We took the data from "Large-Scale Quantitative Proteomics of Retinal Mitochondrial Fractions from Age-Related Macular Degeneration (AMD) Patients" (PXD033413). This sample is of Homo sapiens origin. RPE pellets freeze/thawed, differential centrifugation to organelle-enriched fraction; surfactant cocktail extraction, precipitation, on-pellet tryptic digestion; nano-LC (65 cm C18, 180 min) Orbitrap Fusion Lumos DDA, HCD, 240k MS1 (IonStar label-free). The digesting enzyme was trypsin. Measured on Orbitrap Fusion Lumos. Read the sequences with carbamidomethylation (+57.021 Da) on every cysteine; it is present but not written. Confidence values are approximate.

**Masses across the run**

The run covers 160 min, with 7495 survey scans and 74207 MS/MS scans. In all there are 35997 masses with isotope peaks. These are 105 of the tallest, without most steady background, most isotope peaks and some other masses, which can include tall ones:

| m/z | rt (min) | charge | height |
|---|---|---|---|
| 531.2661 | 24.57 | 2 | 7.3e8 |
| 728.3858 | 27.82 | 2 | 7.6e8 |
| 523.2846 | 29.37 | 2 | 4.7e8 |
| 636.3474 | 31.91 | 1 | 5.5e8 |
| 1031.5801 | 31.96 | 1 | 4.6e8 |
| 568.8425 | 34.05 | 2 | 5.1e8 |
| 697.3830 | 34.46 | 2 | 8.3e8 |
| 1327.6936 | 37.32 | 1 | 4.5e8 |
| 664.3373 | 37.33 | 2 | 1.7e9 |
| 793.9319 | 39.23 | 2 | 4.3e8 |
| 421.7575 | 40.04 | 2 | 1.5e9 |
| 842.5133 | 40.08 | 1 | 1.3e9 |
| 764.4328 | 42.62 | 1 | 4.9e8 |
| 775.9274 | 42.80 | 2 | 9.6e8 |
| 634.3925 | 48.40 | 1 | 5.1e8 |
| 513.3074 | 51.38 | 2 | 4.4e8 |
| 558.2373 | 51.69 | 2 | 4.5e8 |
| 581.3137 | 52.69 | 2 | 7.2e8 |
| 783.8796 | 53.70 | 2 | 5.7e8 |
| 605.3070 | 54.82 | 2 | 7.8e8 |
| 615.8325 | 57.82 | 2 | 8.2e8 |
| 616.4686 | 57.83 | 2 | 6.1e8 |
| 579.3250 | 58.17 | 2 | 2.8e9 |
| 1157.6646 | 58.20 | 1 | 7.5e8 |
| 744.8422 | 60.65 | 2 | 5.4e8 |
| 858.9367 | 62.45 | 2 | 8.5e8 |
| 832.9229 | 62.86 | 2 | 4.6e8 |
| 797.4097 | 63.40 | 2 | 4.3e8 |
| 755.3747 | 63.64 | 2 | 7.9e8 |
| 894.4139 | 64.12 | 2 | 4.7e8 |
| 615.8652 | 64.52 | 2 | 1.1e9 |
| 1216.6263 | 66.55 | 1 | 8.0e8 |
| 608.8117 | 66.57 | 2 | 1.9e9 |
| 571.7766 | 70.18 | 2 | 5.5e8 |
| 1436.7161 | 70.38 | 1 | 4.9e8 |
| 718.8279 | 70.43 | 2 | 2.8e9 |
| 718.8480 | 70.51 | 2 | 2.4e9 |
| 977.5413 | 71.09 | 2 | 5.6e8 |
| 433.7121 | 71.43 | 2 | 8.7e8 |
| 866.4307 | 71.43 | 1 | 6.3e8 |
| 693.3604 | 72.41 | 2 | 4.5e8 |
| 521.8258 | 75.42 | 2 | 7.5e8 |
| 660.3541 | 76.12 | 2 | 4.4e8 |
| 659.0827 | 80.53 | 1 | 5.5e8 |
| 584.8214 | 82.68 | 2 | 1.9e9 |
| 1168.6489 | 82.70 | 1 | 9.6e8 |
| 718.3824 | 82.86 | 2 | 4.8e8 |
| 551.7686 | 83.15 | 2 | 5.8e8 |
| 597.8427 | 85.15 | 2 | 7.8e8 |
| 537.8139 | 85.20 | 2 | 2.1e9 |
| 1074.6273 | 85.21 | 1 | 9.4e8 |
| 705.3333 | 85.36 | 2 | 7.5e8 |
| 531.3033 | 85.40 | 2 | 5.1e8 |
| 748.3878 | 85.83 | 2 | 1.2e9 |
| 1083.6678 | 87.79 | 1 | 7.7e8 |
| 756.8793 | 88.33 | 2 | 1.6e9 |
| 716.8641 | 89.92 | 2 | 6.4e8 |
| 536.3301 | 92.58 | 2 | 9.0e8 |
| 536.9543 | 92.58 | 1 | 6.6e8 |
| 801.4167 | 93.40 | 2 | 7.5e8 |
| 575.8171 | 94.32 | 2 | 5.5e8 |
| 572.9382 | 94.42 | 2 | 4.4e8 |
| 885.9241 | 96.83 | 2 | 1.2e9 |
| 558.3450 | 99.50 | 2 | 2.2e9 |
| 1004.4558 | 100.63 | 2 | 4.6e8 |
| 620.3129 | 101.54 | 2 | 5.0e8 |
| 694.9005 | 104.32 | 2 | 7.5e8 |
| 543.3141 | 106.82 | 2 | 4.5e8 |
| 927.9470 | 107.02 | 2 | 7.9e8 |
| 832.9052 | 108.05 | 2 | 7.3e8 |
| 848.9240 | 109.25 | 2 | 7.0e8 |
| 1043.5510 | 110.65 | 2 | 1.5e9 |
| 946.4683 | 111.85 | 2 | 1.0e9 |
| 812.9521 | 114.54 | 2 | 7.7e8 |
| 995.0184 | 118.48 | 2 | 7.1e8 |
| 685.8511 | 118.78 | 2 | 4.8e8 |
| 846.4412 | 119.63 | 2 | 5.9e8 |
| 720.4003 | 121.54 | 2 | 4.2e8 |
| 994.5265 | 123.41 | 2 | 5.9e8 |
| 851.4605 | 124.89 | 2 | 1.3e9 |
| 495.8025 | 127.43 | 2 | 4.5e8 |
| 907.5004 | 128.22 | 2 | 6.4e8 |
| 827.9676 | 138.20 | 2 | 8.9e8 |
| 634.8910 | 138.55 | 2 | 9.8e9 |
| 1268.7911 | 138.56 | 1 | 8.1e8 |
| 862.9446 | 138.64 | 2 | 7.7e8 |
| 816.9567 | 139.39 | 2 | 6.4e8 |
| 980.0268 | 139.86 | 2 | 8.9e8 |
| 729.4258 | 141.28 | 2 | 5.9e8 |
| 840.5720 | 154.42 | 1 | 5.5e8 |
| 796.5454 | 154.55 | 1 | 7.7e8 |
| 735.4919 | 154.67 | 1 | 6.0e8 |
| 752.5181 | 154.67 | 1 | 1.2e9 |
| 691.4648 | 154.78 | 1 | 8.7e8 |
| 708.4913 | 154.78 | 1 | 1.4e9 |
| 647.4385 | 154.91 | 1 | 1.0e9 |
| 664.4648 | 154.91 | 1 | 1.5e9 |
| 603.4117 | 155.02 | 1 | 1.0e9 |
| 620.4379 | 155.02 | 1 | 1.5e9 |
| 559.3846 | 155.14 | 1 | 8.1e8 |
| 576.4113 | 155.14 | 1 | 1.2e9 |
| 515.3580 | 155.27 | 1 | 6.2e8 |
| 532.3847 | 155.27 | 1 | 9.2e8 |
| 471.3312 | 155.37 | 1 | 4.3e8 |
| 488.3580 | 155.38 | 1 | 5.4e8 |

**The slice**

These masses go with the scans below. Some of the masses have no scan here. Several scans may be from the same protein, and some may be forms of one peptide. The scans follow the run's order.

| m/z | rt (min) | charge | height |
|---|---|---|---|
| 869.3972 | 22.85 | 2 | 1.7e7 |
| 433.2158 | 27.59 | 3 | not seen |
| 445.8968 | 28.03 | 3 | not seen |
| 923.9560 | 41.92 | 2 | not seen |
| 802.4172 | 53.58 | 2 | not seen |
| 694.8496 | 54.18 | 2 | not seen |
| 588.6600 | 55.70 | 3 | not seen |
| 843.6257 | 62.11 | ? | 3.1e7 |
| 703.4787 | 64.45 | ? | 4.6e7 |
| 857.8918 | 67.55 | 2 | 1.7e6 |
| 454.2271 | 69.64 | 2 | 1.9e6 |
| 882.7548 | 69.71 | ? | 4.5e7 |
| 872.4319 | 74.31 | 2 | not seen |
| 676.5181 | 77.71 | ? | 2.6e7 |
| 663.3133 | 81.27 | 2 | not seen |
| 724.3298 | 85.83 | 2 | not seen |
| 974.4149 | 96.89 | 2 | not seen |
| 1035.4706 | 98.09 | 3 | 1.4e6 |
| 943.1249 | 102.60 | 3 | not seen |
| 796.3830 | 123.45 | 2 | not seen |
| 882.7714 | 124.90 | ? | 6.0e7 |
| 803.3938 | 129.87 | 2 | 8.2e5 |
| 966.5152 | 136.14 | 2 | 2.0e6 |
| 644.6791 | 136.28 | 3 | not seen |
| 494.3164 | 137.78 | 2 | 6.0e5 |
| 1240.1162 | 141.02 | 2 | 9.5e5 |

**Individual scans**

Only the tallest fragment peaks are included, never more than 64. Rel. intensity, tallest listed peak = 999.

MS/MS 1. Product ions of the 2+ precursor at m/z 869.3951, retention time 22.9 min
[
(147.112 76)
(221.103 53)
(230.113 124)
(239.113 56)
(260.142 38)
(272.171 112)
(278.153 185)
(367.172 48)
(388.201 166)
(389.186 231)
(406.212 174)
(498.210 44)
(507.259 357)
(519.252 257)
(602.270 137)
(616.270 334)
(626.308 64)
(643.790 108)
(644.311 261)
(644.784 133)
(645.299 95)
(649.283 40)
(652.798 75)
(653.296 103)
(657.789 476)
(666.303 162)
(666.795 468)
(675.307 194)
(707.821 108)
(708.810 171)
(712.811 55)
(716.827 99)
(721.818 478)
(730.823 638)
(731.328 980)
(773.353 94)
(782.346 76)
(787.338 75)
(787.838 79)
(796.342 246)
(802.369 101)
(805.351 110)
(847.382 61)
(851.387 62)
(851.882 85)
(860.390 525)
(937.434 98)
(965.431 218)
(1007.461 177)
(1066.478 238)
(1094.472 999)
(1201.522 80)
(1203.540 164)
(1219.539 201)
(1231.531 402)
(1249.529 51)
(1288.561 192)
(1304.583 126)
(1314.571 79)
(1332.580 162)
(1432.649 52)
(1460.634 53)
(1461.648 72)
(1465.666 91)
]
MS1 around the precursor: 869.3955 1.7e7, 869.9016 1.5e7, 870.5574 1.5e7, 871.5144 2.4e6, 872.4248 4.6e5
Explained peaks: 147.112: y1+ +K; 278.153: y2+ +M; 406.212: y3+ +Q; 507.259: y4+ +T; 644.311: y5+ +H; 773.353: y6+ +E; 1007.461: y8+ +AY; 1219.539: y10+ +PD; 519.252: b5+; 731.328: b7+ +PD; 802.369: b8+ +A; 965.431: b9+ +Y; 1094.472: b10+ +E; 1231.531: b11+ +H; 616.270: b11++; 1332.580: b12+ +T; 666.795: b12++; 1460.634: b13+ +Q; 730.823: b13++; 796.342: b14++ +M; 260.142: y2-H2O+; 388.201: y3-H2O+; 389.186: y3-NH3+; 626.308: y5-H2O+; 1201.522: y10-H2O+; 1314.571: b12-H2O+; 657.789: b12-H2O++; 721.818: b13-H2O++; 787.338: b14-H2O++; 937.434: a9+; 1066.478: a10+; 1203.540: a11+; 1304.583: a12+; 1432.649: a13+; 860.390: prec-H2O++; 221.103: int(HT-H2O); 230.113: int(TQ); 239.113: int(HT); 367.172: int(HTQ); 498.210: int(HTQM); 787.838: b14-H2O++ isotope; 1461.648: b13+ isotope
Candidate: SSTSRPDAYEHTQMK [0.99]
From: B-cell receptor-associated protein 29 (BCAP29, Q9UHQ4)

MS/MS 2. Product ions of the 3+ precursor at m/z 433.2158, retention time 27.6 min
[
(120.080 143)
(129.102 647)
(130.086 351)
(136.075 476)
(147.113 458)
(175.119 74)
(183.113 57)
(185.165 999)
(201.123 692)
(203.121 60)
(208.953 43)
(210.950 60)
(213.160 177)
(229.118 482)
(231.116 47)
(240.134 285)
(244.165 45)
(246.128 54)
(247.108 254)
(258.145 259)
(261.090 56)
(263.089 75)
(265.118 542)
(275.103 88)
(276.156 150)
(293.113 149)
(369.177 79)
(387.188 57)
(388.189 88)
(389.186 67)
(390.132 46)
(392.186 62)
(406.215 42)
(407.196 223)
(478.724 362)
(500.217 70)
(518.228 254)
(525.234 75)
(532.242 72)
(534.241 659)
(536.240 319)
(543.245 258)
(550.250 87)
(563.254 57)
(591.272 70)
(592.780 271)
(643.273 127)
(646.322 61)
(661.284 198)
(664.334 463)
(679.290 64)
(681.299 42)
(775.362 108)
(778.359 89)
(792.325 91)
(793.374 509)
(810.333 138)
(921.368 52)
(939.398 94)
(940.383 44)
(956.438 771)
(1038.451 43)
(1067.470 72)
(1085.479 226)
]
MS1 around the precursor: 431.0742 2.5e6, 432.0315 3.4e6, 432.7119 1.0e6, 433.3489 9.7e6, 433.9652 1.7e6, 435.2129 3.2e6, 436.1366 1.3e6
Explained peaks: 147.113: y1+ +K; 276.156: y2+ +E; 407.196: y3+ +M; 536.240: y4+ +E; 664.334: y5+ +K; 793.374: y6+ +E; 956.438: y7+ +Y; 478.724: y7++; 1085.479: y8+ +E; 543.245: y8++; 592.780: y9++ +V; 213.160: b2+ +IV; 129.102: y1-H2O+; 130.086: y1-NH3+; 258.145: y2-H2O+; 389.186: y3-H2O+; 518.228: y4-H2O+; 646.322: y5-H2O+; 775.362: y6-H2O+; 388.189: y6-H2O++; 1067.470: y8-H2O+; 534.241: y8-H2O++; 185.165: a2+; 201.123: int(VE-CO); 229.118: int(VE); 261.090: int(EM); 265.118: int(EY-CO); 275.103: int(EY-H2O); 293.113: int(EY); 369.177: int(EKE-H2O); 387.188: int(EKE); 390.132: int(EME); 550.250: int(EYEK); 136.075: imm. Y
Candidate: IVEYEKEMEK [0.99]
From: ATP synthase peripheral stalk subunit d, mitochondrial (ATP5PD, O75947)

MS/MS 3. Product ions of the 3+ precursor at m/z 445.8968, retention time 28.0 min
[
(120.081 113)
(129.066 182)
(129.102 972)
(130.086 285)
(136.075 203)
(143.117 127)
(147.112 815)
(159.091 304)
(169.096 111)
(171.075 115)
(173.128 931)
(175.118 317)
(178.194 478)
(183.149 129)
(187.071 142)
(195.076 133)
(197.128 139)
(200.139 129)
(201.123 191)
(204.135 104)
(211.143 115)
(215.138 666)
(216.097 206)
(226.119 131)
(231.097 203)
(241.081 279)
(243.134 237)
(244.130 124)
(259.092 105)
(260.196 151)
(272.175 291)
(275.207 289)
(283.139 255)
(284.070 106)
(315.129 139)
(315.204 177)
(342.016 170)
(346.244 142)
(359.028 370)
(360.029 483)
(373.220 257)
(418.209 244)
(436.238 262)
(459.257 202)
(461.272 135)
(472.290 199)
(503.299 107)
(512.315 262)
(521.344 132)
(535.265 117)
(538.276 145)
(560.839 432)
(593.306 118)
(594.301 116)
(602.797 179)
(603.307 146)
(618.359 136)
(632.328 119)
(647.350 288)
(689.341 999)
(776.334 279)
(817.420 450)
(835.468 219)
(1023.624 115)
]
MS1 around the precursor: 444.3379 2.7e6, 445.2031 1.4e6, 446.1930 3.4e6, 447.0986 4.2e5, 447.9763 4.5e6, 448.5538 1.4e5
Explained peaks: 147.112: y1+ +K; 275.207: y2+ +K; 521.344: y4+ +FV; 835.468: y7+ +GEQ; 243.134: b2+ +LE; 129.102: y1-H2O+; 130.086: y1-NH3+; 538.276: y9-H2O++; 602.797: y10-H2O++; 215.138: a2+; 120.081: imm. F
Candidate: LEEEGEQFVKK [0.99]
From: Sterol carrier protein 2 (SCP2, P22307)

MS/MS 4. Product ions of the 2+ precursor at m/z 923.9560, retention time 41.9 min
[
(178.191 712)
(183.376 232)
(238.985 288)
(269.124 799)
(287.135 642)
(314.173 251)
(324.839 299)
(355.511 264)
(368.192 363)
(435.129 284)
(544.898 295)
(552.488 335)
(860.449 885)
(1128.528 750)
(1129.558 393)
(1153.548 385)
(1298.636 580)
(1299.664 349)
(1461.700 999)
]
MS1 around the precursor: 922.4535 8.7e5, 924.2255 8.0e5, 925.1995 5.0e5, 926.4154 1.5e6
Explained peaks: 1128.528: y10+; 1298.636: y12+ +GL; 1461.700: y13+ +Y; 287.135: b3+ +ANT; 269.124: b3-H2O+; 368.192: b4-H2O+
Candidate: ANTVYGLGFSSEHHLSK [0.90]
From: Homer protein homolog 1 (HOMER1, Q86YM7)

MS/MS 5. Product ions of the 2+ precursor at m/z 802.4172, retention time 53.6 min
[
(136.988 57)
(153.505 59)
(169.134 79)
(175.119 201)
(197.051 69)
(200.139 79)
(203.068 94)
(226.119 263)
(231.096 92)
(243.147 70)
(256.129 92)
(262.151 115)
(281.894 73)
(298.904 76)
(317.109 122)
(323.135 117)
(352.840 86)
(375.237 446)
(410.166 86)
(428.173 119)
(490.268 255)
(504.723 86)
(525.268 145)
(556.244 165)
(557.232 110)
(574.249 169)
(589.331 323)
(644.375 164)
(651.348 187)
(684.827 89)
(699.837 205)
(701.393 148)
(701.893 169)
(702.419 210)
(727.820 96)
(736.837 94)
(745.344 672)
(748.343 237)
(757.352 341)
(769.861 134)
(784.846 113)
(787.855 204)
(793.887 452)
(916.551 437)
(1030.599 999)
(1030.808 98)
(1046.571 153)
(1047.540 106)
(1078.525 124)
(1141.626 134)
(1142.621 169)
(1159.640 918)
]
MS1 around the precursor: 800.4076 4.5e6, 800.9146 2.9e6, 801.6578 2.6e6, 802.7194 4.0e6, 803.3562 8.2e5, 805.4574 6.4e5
Explained peaks: 175.119: y1+ +R; 262.151: y2+ +S; 375.237: y3+ +I; 490.268: y4+ +D; 589.331: y5+ +V; 702.419: y6+ +I; 916.551: y8+ +IT; 1030.599: y9+ +N; 1159.640: y10+ +E; 644.375: y11++ +K; 701.393: y12++ +N; 203.068: b2+ +SN(+0.98); 317.109: b3+ +N; 574.249: b5+ +KE; 1141.626: y10-H2O+; 1142.621: y10-NH3+; 428.173: b4-NH3+; 556.244: b5-H2O+; 557.232: b5-NH3+; 243.147: int(NK); 701.893: y12++ isotope
Candidate: SN(+0.98)NKENITIVDISR [0.95]
From: Transmembrane protein 126A (TMEM126A, Q9H061)

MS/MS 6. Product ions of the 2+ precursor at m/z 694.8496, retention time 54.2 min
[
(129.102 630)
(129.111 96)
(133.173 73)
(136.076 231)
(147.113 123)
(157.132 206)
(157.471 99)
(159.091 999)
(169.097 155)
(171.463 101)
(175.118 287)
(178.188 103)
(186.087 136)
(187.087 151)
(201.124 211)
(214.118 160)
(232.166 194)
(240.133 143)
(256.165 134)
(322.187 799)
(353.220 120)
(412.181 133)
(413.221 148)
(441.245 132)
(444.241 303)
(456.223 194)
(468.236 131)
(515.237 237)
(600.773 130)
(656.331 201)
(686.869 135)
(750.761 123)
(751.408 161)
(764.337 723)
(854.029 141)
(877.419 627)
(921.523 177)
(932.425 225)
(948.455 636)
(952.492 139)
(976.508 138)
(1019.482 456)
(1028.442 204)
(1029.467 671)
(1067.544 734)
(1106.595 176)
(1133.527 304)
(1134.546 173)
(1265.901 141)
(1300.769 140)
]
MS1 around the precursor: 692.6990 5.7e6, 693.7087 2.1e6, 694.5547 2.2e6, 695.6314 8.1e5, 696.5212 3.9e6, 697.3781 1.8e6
Explained peaks: 175.118: y1+ +R; 764.337: y7+; 877.419: y8+ +L; 948.455: y9+ +A; 1019.482: y10+ +A; 1133.527: y11+ +N; 256.165: b3+ +GVV; 441.245: b5+ +NA; 129.102: a2+
Candidate: GVVNAALGQEMGSR [0.90]
From: Intraflagellar transport protein 56 (IFT56, A0AVF1)

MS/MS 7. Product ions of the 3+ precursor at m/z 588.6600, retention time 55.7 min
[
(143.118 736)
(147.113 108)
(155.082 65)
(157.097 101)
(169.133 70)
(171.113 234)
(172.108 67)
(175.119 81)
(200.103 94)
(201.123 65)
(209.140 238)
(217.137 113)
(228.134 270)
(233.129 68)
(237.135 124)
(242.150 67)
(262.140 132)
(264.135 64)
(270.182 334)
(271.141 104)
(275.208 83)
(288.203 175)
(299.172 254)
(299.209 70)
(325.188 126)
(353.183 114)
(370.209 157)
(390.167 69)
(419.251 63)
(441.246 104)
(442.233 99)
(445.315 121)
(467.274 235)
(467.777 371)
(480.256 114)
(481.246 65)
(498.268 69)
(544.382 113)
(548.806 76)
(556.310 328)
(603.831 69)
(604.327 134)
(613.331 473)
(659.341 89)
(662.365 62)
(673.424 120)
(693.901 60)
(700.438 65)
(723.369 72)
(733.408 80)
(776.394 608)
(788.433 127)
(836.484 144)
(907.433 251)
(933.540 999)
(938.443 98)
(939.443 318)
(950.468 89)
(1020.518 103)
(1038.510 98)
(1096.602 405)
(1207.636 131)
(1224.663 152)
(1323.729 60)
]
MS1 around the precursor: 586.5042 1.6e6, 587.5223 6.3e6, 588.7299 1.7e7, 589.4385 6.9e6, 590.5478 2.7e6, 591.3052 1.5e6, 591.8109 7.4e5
Explained peaks: 147.113: y1+ +K; 275.208: y2+ +K; 445.315: y4+ +GI; 544.382: y5+ +V; 673.424: y6+ +E; 836.484: y7+ +Y; 933.540: y8+ +P; 467.274: y8++; 1096.602: y9+ +Y; 548.806: y9++; 1224.663: y10+ +Q; 1323.729: y11+ +V; 662.365: y11++; 733.408: y13++ +AA; 171.113: b2+ +AV; 299.172: b3+ +Q; 370.209: b4+ +A; 441.246: b5+ +A; 1207.636: y10-NH3+; 603.831: y10-H2O++; 604.327: y10-NH3++; 788.433: y14-H2O++; 353.183: b4-NH3+; 143.118: a2+; 157.097: int(VG); 172.108: int(QA-CO); 200.103: int(QA); 228.134: int(VQ); 242.150: int(AAV); 270.182: int(VGI); 271.141: int(QAA); 299.209: int(GIK); 390.167: int(PYE); 659.341: int(PYEVGI)
Candidate: AVQAAVQYPYEVGIKK [0.99]
From: Peroxisomal bifunctional enzyme (EHHADH, Q08426)

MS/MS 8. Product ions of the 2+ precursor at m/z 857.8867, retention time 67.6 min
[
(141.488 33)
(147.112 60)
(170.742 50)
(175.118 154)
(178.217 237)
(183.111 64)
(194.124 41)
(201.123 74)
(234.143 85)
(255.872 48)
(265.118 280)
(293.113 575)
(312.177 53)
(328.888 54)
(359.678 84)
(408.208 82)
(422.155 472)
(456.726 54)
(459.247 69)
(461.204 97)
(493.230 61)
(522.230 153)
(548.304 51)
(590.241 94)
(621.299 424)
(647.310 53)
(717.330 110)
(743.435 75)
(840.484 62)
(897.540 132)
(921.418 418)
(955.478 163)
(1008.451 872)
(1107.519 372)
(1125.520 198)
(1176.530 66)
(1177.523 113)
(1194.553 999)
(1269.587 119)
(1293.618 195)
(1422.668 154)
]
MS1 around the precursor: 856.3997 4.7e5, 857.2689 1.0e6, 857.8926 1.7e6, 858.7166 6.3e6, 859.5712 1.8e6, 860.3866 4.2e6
Explained peaks: 175.118: y1+ +R; 312.177: y2+ +H; 459.247: y3+ +F; 717.330: y5+ +EE; 921.418: y7+ +GF; 1008.451: y8+ +S; 1107.519: y9+ +V; 1194.553: y10+ +S; 1293.618: y11+ +V; 647.310: y11++; 1422.668: y12+ +E; 293.113: b2+ +YE; 422.155: b3+ +E; 1176.530: y10-H2O+; 1177.523: y10-NH3+; 590.241: b5-H2O+; 265.118: a2+
Candidate: YEEVSVSGFEEFHR [0.99]
From: Thioredoxin domain-containing protein 17 (TXNDC17, Q9BRA2)
Likely co-fragmented peptide: RSYDVPPPPMEPDHPFYSNISK, charge 3, m/z 858.41; its peaks: 147.112: y1+; 234.143: y2+; 522.230: b4+; 548.304: y5+; 621.299: b5+; 1269.587: b11+

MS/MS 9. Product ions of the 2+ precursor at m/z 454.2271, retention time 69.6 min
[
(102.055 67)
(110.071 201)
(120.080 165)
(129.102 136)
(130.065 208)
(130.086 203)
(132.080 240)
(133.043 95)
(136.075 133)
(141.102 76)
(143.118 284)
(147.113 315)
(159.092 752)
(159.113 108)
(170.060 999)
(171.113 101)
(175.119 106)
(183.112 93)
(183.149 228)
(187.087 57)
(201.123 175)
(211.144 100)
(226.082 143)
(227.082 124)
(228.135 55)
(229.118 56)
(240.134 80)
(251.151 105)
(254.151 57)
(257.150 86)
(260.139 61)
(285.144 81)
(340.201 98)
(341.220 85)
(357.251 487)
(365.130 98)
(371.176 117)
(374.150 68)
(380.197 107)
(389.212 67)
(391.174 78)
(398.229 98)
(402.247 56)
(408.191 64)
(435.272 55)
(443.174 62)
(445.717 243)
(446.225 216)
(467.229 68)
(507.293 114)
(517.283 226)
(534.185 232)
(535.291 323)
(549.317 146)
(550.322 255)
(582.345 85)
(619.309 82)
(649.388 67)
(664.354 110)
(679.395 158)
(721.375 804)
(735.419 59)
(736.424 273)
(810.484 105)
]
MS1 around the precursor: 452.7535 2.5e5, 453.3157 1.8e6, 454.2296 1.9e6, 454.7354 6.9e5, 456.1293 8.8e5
Explained peaks: 147.113: y1+ +K; 357.251: y3+ +PI; 517.283: y4+ +C; 664.354: y5+ +F; 721.375: y6+ +G; 391.174: b3+ +WGF; 129.102: y1-H2O+; 130.086: y1-NH3+; 445.717: prec-NH3++; 365.130: int(GFC); 371.176: int(CPI); 120.080: imm. F; 133.043: imm. C(cam); 159.092: imm. W
Candidate: WGFCPIK [0.99]
From: C-type mannose receptor 2 (MRC2, Q9UBG0)

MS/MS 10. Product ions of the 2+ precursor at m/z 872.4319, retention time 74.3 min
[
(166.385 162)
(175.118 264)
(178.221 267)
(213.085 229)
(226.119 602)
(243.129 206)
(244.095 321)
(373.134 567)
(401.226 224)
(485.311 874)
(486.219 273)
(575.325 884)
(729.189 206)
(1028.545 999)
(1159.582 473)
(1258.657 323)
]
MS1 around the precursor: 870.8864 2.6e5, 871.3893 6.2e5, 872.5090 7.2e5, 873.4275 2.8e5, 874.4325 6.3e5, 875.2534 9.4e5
Explained peaks: 175.118: y1+ +R; 1028.545: y9+; 1159.582: y10+ +M; 1258.657: y11+ +V; 244.095: b2+ +NE; 373.134: b3+ +E; 486.219: b4+ +I
Candidate: NEEIVMPEEQTGLVR [0.90]
From: Golgi-specific brefeldin A-resistance guanine nucleotide exchange factor 1 (GBF1, Q92538)

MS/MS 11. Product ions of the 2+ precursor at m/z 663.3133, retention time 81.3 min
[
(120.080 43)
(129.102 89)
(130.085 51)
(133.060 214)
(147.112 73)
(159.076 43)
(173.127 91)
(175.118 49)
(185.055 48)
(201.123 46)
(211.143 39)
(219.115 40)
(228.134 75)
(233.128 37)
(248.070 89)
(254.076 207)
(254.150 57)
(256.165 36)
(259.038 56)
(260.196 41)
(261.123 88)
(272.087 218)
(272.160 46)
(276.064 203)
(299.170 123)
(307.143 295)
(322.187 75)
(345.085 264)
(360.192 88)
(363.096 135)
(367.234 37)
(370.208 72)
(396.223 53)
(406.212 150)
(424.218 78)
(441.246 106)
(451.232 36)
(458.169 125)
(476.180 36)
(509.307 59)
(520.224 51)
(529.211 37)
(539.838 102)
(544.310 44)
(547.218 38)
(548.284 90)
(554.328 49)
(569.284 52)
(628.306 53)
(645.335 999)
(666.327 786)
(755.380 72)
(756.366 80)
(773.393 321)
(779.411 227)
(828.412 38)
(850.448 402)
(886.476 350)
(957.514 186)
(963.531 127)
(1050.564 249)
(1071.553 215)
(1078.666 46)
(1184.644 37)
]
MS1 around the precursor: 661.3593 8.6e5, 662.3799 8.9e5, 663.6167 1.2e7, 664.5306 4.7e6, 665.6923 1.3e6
Explained peaks: 147.112: y1+ +K; 307.143: y2+ +C; 406.212: y3+ +V; 666.327: y5+ +PY; 779.411: y6+ +L; 850.448: y7+ +A; 963.531: y8+ +I; 1050.564: y9+ +S; 276.064: b2+ +DC; 363.096: b3+ +S; 476.180: b4+ +I; 547.218: b5+ +A; 129.102: y1-H2O+; 130.085: y1-NH3+; 345.085: b3-H2O+; 458.169: b4-H2O+; 529.211: b5-H2O+; 248.070: a2+; 254.150: int(SIA-H2O); 272.160: int(SIA); 360.192: int(PYV); 520.224: int(PYVC)
Candidate: DCSIALPYVCK [0.99]
From: C-type mannose receptor 2 (MRC2, Q9UBG0)
Likely co-fragmented peptide: AALNALQPPEFR, charge 2, m/z 663.86; its peaks: 175.118: y1+; 256.165: b3+; 322.187: y2+; 370.208: b4+; 441.246: b5+; 451.232: y3+; 548.284: y4+; 554.328: b6+; 645.335: y5+; 773.393: y6+; 886.476: y7+; 957.514: y8+; 1071.553: y9+; 1184.644: y10+

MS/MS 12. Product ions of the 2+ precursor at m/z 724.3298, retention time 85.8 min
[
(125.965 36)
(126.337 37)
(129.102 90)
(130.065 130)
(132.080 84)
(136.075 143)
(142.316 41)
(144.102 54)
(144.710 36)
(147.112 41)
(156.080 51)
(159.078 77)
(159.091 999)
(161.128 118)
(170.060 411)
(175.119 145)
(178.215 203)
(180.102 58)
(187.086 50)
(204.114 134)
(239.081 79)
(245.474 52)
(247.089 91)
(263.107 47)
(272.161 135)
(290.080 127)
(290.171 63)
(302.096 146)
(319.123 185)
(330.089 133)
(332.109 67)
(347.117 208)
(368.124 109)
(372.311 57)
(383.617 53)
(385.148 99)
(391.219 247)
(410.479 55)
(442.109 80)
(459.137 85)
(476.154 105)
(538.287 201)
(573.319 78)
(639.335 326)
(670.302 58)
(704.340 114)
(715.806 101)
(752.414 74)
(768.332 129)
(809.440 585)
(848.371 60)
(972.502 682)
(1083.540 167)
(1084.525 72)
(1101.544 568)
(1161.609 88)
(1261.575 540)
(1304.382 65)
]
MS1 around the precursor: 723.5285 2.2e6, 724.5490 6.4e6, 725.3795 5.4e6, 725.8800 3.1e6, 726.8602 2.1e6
Explained peaks: 147.112: y1+ +K; 290.171: y2+ +E(+14.02); 391.219: y3+ +T; 538.287: y4+ +F; 639.335: y5+ +T; 752.414: y6+ +L; 809.440: y7+ +G; 972.502: y8+ +Y; 1101.544: y9+ +E; 1261.575: y10+ +C; 347.117: b2+ +WC; 476.154: b3+ +E; 129.102: y1-H2O+; 272.161: y2-H2O+; 1083.540: y9-H2O+; 1084.525: y9-NH3+; 319.123: a2+; 290.080: int(CE); 136.075: imm. Y; 159.091: imm. W
Candidate: WCEYGLTFTE(+14.02)K [0.85]
From: Non-selective voltage-gated ion channel VDAC2 (VDAC2, P45880)

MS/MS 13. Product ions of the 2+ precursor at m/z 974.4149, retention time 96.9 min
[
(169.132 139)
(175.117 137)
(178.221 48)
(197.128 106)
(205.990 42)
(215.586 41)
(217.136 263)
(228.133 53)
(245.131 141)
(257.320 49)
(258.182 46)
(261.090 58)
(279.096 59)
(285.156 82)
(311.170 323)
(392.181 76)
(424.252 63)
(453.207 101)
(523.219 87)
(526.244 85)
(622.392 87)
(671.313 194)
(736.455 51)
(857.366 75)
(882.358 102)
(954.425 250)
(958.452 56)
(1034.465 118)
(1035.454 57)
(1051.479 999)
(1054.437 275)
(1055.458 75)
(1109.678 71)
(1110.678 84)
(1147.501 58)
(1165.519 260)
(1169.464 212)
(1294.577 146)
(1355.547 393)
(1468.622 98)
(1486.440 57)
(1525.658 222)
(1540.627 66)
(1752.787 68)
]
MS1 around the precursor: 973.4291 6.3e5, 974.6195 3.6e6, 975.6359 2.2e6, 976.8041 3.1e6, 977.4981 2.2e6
Explained peaks: 175.117: y1+ +R; 671.313: y5+; 857.366: y7+ +AD; 954.425: y8+ +P; 1051.479: y9+ +P; 526.244: y9++; 1165.519: y10+ +N; 1294.577: y11+ +E; 1540.627: y13+ +DM; 245.131: b2+ +ML; 523.219: b4+ +YD; 1147.501: y10-H2O+; 217.136: a2+; 261.090: int(ME); 279.096: int(YD); 392.181: int(LYD)
Candidate: MLYDMENPPADEYFGR [0.99]
From: Lipoma-preferred partner (LPP, Q93052)

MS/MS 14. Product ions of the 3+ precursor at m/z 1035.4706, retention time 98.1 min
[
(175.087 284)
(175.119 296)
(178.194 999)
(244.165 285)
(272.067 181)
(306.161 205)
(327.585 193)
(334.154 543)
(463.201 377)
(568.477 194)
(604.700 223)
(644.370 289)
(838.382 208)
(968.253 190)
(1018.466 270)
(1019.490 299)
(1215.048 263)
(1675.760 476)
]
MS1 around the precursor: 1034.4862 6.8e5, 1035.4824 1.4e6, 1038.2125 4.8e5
Explained peaks: -
Candidate: unidentified

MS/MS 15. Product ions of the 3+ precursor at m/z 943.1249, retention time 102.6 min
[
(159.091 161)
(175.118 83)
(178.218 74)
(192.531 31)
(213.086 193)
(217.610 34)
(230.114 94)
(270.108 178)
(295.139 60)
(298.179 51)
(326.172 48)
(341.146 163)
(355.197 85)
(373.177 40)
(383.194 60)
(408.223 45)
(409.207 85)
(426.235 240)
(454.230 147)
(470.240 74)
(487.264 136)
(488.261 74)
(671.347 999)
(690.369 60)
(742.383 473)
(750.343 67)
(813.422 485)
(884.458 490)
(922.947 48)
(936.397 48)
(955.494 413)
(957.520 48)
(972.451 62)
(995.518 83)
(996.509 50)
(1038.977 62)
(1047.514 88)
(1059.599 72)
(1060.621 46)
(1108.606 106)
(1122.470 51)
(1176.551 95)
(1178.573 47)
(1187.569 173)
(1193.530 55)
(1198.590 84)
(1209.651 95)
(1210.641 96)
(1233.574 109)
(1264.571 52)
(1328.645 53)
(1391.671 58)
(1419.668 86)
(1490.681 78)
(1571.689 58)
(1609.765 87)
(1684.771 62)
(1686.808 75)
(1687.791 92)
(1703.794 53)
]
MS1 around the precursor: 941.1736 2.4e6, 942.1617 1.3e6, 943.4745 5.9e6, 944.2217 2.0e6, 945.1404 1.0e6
Explained peaks: 175.118: y1+ +R; 487.264: y5+; 671.347: y7+ +PS; 742.383: y8+ +A; 813.422: y9+ +A; 884.458: y10+ +A; 955.494: y11+ +A; 1198.590: y13+ +GW; 1571.689: y16+ +EDE; 1684.771: y17+ +L; 1038.977: y21++; 1187.569: y24++ +PSL; 341.146: b4+; 454.230: b5+ +L; 1686.808: b17+; 972.451: b19++ +WA; 373.177: y4-NH3+; 470.240: y5-NH3+; 1178.573: y24-H2O++; 426.235: a5+; 213.086: int(PD); 270.108: int(GPD); 326.172: int(PDL); 383.194: int(GPDL); 159.091: imm. W
Candidate: AGPDLPSLPSHALEDEGWAAAAPSPGSAR [0.99]
From: Cdc42 effector protein 4 (CDC42EP4, Q9H3Q1)

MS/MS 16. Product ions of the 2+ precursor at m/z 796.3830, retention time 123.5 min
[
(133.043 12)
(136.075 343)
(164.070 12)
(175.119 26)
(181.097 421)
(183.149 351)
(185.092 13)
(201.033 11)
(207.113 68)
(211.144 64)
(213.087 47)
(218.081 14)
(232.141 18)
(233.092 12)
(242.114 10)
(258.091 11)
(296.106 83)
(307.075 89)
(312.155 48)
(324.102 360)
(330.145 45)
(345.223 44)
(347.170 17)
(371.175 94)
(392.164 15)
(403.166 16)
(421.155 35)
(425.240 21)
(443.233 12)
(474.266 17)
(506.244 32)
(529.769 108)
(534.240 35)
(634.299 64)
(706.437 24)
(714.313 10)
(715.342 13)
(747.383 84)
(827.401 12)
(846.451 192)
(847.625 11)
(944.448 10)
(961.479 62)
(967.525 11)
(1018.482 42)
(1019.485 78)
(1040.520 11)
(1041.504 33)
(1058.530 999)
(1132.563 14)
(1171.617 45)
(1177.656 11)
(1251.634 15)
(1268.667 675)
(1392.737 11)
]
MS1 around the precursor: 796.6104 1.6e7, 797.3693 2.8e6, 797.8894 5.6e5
Explained peaks: 175.119: y1+ +R; 232.141: y2+ +G; 345.223: y3+ +L; 474.266: y4+ +E; 634.299: y5+ +C; 747.383: y6+ +L; 846.451: y7+ +V; 961.479: y8+ +D; 1058.530: y9+ +P; 529.769: y9++; 1171.617: y10+ +I; 1268.667: y11+ +P; 324.102: b2+ +YC; 421.155: b3+ +P; 534.240: b4+ +I; 944.448: y8-NH3+; 1040.520: y9-H2O+; 1041.504: y9-NH3+; 1251.634: y11-NH3+; 296.106: a2+; 506.244: a4+; 183.149: int(PI-CO); 185.092: int(PD-CO); 211.144: int(PI); 213.087: int(PD); 258.091: int(CP); 312.155: int(PDV); 371.175: int(CPI); 403.166: int(LCE); 425.240: int(IPDV); 714.313: int(PDVLCE); 133.043: imm. C(cam); 136.075: imm. Y
Candidate: YCPIPDVLCELGR [0.99]
From: Peroxisomal bifunctional enzyme (EHHADH, Q08426)

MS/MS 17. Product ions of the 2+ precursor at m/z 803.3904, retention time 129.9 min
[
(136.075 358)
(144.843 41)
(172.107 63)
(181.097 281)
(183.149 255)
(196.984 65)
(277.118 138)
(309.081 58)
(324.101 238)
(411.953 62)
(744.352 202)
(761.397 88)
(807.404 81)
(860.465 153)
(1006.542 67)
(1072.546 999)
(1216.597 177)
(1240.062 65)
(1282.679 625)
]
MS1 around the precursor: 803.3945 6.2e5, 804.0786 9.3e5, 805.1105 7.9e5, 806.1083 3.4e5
Explained peaks: 761.397: y6+; 860.465: y7+ +V; 1072.546: y9+ +PD; 1282.679: y11+ +PI; 324.101: b2+ +YC; 136.075: imm. Y
Candidate: YCPIPDVLCE(+14.02)LGR [0.25] or YCPIPDVLCELGR(+14.02) [0.10]
The doubt is over which residue is modified.
From: Peroxisomal bifunctional enzyme (EHHADH, Q08426), if the peptide is right

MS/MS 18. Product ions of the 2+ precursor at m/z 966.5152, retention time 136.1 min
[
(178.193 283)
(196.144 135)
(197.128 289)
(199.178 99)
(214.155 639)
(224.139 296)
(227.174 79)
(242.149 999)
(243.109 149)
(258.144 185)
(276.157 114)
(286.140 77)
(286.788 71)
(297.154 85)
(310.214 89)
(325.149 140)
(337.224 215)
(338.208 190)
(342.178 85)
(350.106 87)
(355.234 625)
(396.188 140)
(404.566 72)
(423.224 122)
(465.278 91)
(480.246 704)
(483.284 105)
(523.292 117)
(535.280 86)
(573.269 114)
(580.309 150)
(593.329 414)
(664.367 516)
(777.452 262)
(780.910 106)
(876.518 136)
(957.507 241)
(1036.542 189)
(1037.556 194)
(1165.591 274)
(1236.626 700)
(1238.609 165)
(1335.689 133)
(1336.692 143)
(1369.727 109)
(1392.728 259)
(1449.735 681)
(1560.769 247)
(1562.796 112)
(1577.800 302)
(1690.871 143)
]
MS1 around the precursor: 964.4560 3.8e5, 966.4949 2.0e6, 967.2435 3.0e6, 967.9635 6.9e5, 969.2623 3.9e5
Explained peaks: 276.157: y2+ +EK; 423.224: y3+ +F; 480.246: y4+ +G; 593.329: y5+ +L; 664.367: y6+ +A; 777.452: y7+ +L; 876.518: y8+ +V; 1036.542: y9+ +C; 1165.591: y10+ +E; 1236.626: y11+ +A; 1335.689: y12+ +V; 1392.728: y13+ +G; 1449.735: y14+ +G; 1577.800: y15+ +Q; 1690.871: y16+ +I; 242.149: b2+ +QL; 355.234: b3+ +I; 483.284: b4+ +Q; 258.144: y2-H2O+; 1560.769: y15-NH3+; 224.139: b2-H2O+; 337.224: b3-H2O+; 338.208: b3-NH3+; 465.278: b4-H2O+; 523.292: b5-NH3+; 580.309: b6-NH3+; 214.155: a2+; 957.507: prec-H2O++; 199.178: int(LI-CO); 227.174: int(LI); 243.109: int(QGG); 342.178: int(QGGV); 1336.692: y12+ isotope
Candidate: QLIQGGVAECVLALGFEK [0.99]
From: Sterol carrier protein 2 (SCP2, P22307)

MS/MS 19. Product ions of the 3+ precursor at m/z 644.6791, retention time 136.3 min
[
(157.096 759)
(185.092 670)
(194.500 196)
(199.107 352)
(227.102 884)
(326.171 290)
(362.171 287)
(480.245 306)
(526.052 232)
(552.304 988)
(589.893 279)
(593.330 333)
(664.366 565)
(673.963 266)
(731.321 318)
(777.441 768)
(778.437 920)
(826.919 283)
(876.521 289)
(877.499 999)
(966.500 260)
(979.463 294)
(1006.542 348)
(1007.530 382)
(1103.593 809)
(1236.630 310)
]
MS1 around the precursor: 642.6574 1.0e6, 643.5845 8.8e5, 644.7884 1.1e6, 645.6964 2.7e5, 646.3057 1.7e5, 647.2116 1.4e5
The same neutral mass as scan 18, at another charge and at about the same time. Recurring here: that scan's y4+, y5+, y6+, y8+ and y11+.
Explained peaks: 480.245: y4+; 593.330: y5+ +L; 664.366: y6+ +A; 876.521: y8+ +VL; 1236.630: y11+ +AEC
Candidate: QLIQGGVAECVLALGFEK [0.90]
From: Sterol carrier protein 2 (SCP2, P22307)

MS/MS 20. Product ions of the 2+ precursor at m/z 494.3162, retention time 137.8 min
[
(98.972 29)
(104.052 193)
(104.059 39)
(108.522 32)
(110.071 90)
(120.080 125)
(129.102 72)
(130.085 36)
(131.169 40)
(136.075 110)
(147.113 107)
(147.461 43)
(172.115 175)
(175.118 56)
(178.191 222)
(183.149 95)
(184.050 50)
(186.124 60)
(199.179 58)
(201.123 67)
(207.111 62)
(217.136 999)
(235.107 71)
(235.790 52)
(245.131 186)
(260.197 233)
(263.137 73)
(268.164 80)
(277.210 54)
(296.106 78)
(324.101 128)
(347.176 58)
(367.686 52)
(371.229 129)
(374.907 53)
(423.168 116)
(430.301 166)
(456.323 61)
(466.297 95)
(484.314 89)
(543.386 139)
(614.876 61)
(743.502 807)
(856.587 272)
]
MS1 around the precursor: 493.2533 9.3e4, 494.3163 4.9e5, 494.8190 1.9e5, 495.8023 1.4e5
Explained peaks: 147.113: y1+ +K; 260.197: y2+ +L; 430.301: y4+ +GI; 543.386: y5+ +L; 743.502: y7+ +SL; 856.587: y8+ +L; 245.131: b2+ +ML; 129.102: y1-H2O+; 130.085: y1-NH3+; 217.136: a2+; 201.123: int(LS); 371.229: int(SLLG); 104.052: imm. M
Candidate: MLSLLGILK [0.99]
From: Intraflagellar transport protein 81 homolog (IFT81, Q8WYA0)

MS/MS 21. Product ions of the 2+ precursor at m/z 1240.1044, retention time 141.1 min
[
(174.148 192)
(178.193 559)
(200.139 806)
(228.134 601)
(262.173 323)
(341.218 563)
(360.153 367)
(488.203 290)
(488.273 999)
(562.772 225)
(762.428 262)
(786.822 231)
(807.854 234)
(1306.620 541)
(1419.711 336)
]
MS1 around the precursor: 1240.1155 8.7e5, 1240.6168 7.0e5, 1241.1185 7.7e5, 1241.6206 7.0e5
Explained peaks: 488.273: y4+; 1306.620: y11+; 1419.711: y12+ +I; 228.134: b2+ +NL; 341.218: b3+ +I; 200.139: a2+
Candidate: NLIPFDQMTIEDLNEAFPE(+14.02)TK [0.35]
From: ATP synthase peripheral stalk subunit d, mitochondrial (ATP5PD, O75947), if the peptide is right

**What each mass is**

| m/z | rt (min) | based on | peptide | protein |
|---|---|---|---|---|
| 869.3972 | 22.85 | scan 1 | SSTSRPDAYEHTQMK | BCAP29 |
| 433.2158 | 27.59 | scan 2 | IVEYEKEMEK | ATP5PD |
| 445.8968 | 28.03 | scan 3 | LEEEGEQFVKK | SCP2 |
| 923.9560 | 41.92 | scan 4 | ANTVYGLGFSSEHHLSK | HOMER1 |
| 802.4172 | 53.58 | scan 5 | SN(+0.98)NKENITIVDISR | TMEM126A |
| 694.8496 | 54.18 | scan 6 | GVVNAALGQEMGSR | IFT56 |
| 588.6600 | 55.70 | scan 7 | AVQAAVQYPYEVGIKK | EHHADH |
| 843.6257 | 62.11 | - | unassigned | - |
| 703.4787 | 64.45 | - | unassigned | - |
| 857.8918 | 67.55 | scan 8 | YEEVSVSGFEEFHR | TXNDC17 |
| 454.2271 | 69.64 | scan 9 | WGFCPIK | MRC2 |
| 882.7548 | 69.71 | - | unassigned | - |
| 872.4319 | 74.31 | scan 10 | NEEIVMPEEQTGLVR | GBF1 |
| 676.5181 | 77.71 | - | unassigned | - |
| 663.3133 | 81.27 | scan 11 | DCSIALPYVCK | MRC2 |
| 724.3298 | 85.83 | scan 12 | WCEYGLTFTE(+14.02)K | VDAC2 |
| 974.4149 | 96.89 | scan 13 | MLYDMENPPADEYFGR | LPP |
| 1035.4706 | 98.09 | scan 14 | unassigned | - |
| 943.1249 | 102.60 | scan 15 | AGPDLPSLPSHALEDEGWAAAAPSPGSAR | CDC42EP4 |
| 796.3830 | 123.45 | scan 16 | YCPIPDVLCELGR | EHHADH |
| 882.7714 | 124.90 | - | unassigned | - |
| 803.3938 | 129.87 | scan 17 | YCPIPDVLCE(+14.02)LGR (only a guess) | EHHADH, if the peptide is right |
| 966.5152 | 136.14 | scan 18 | QLIQGGVAECVLALGFEK | SCP2 |
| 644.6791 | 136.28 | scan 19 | QLIQGGVAECVLALGFEK | SCP2 |
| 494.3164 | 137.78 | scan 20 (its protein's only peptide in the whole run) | MLSLLGILK | IFT81 (rests on one peptide) |
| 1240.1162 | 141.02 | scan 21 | NLIPFDQMTIEDLNEAFPE(+14.02)TK (only a guess) | ATP5PD, if the peptide is right |

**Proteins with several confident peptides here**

- Scans 3, 18 and 19: 2 peptides of Sterol carrier protein 2 (SCP2, P22307). These scans cover residues 106-123 and 444-454 of its 547 residues.
- Scans 7 and 16: 2 peptides of Peroxisomal bifunctional enzyme (EHHADH, Q08426). These scans cover residues 236-251 and 558-570 of its 723 residues. Scan 17 may belong here too.
- Scans 9 and 11: 2 peptides of C-type mannose receptor 2 (MRC2, Q9UBG0). These scans cover residues 225-231 and 350-360 of its 1479 residues.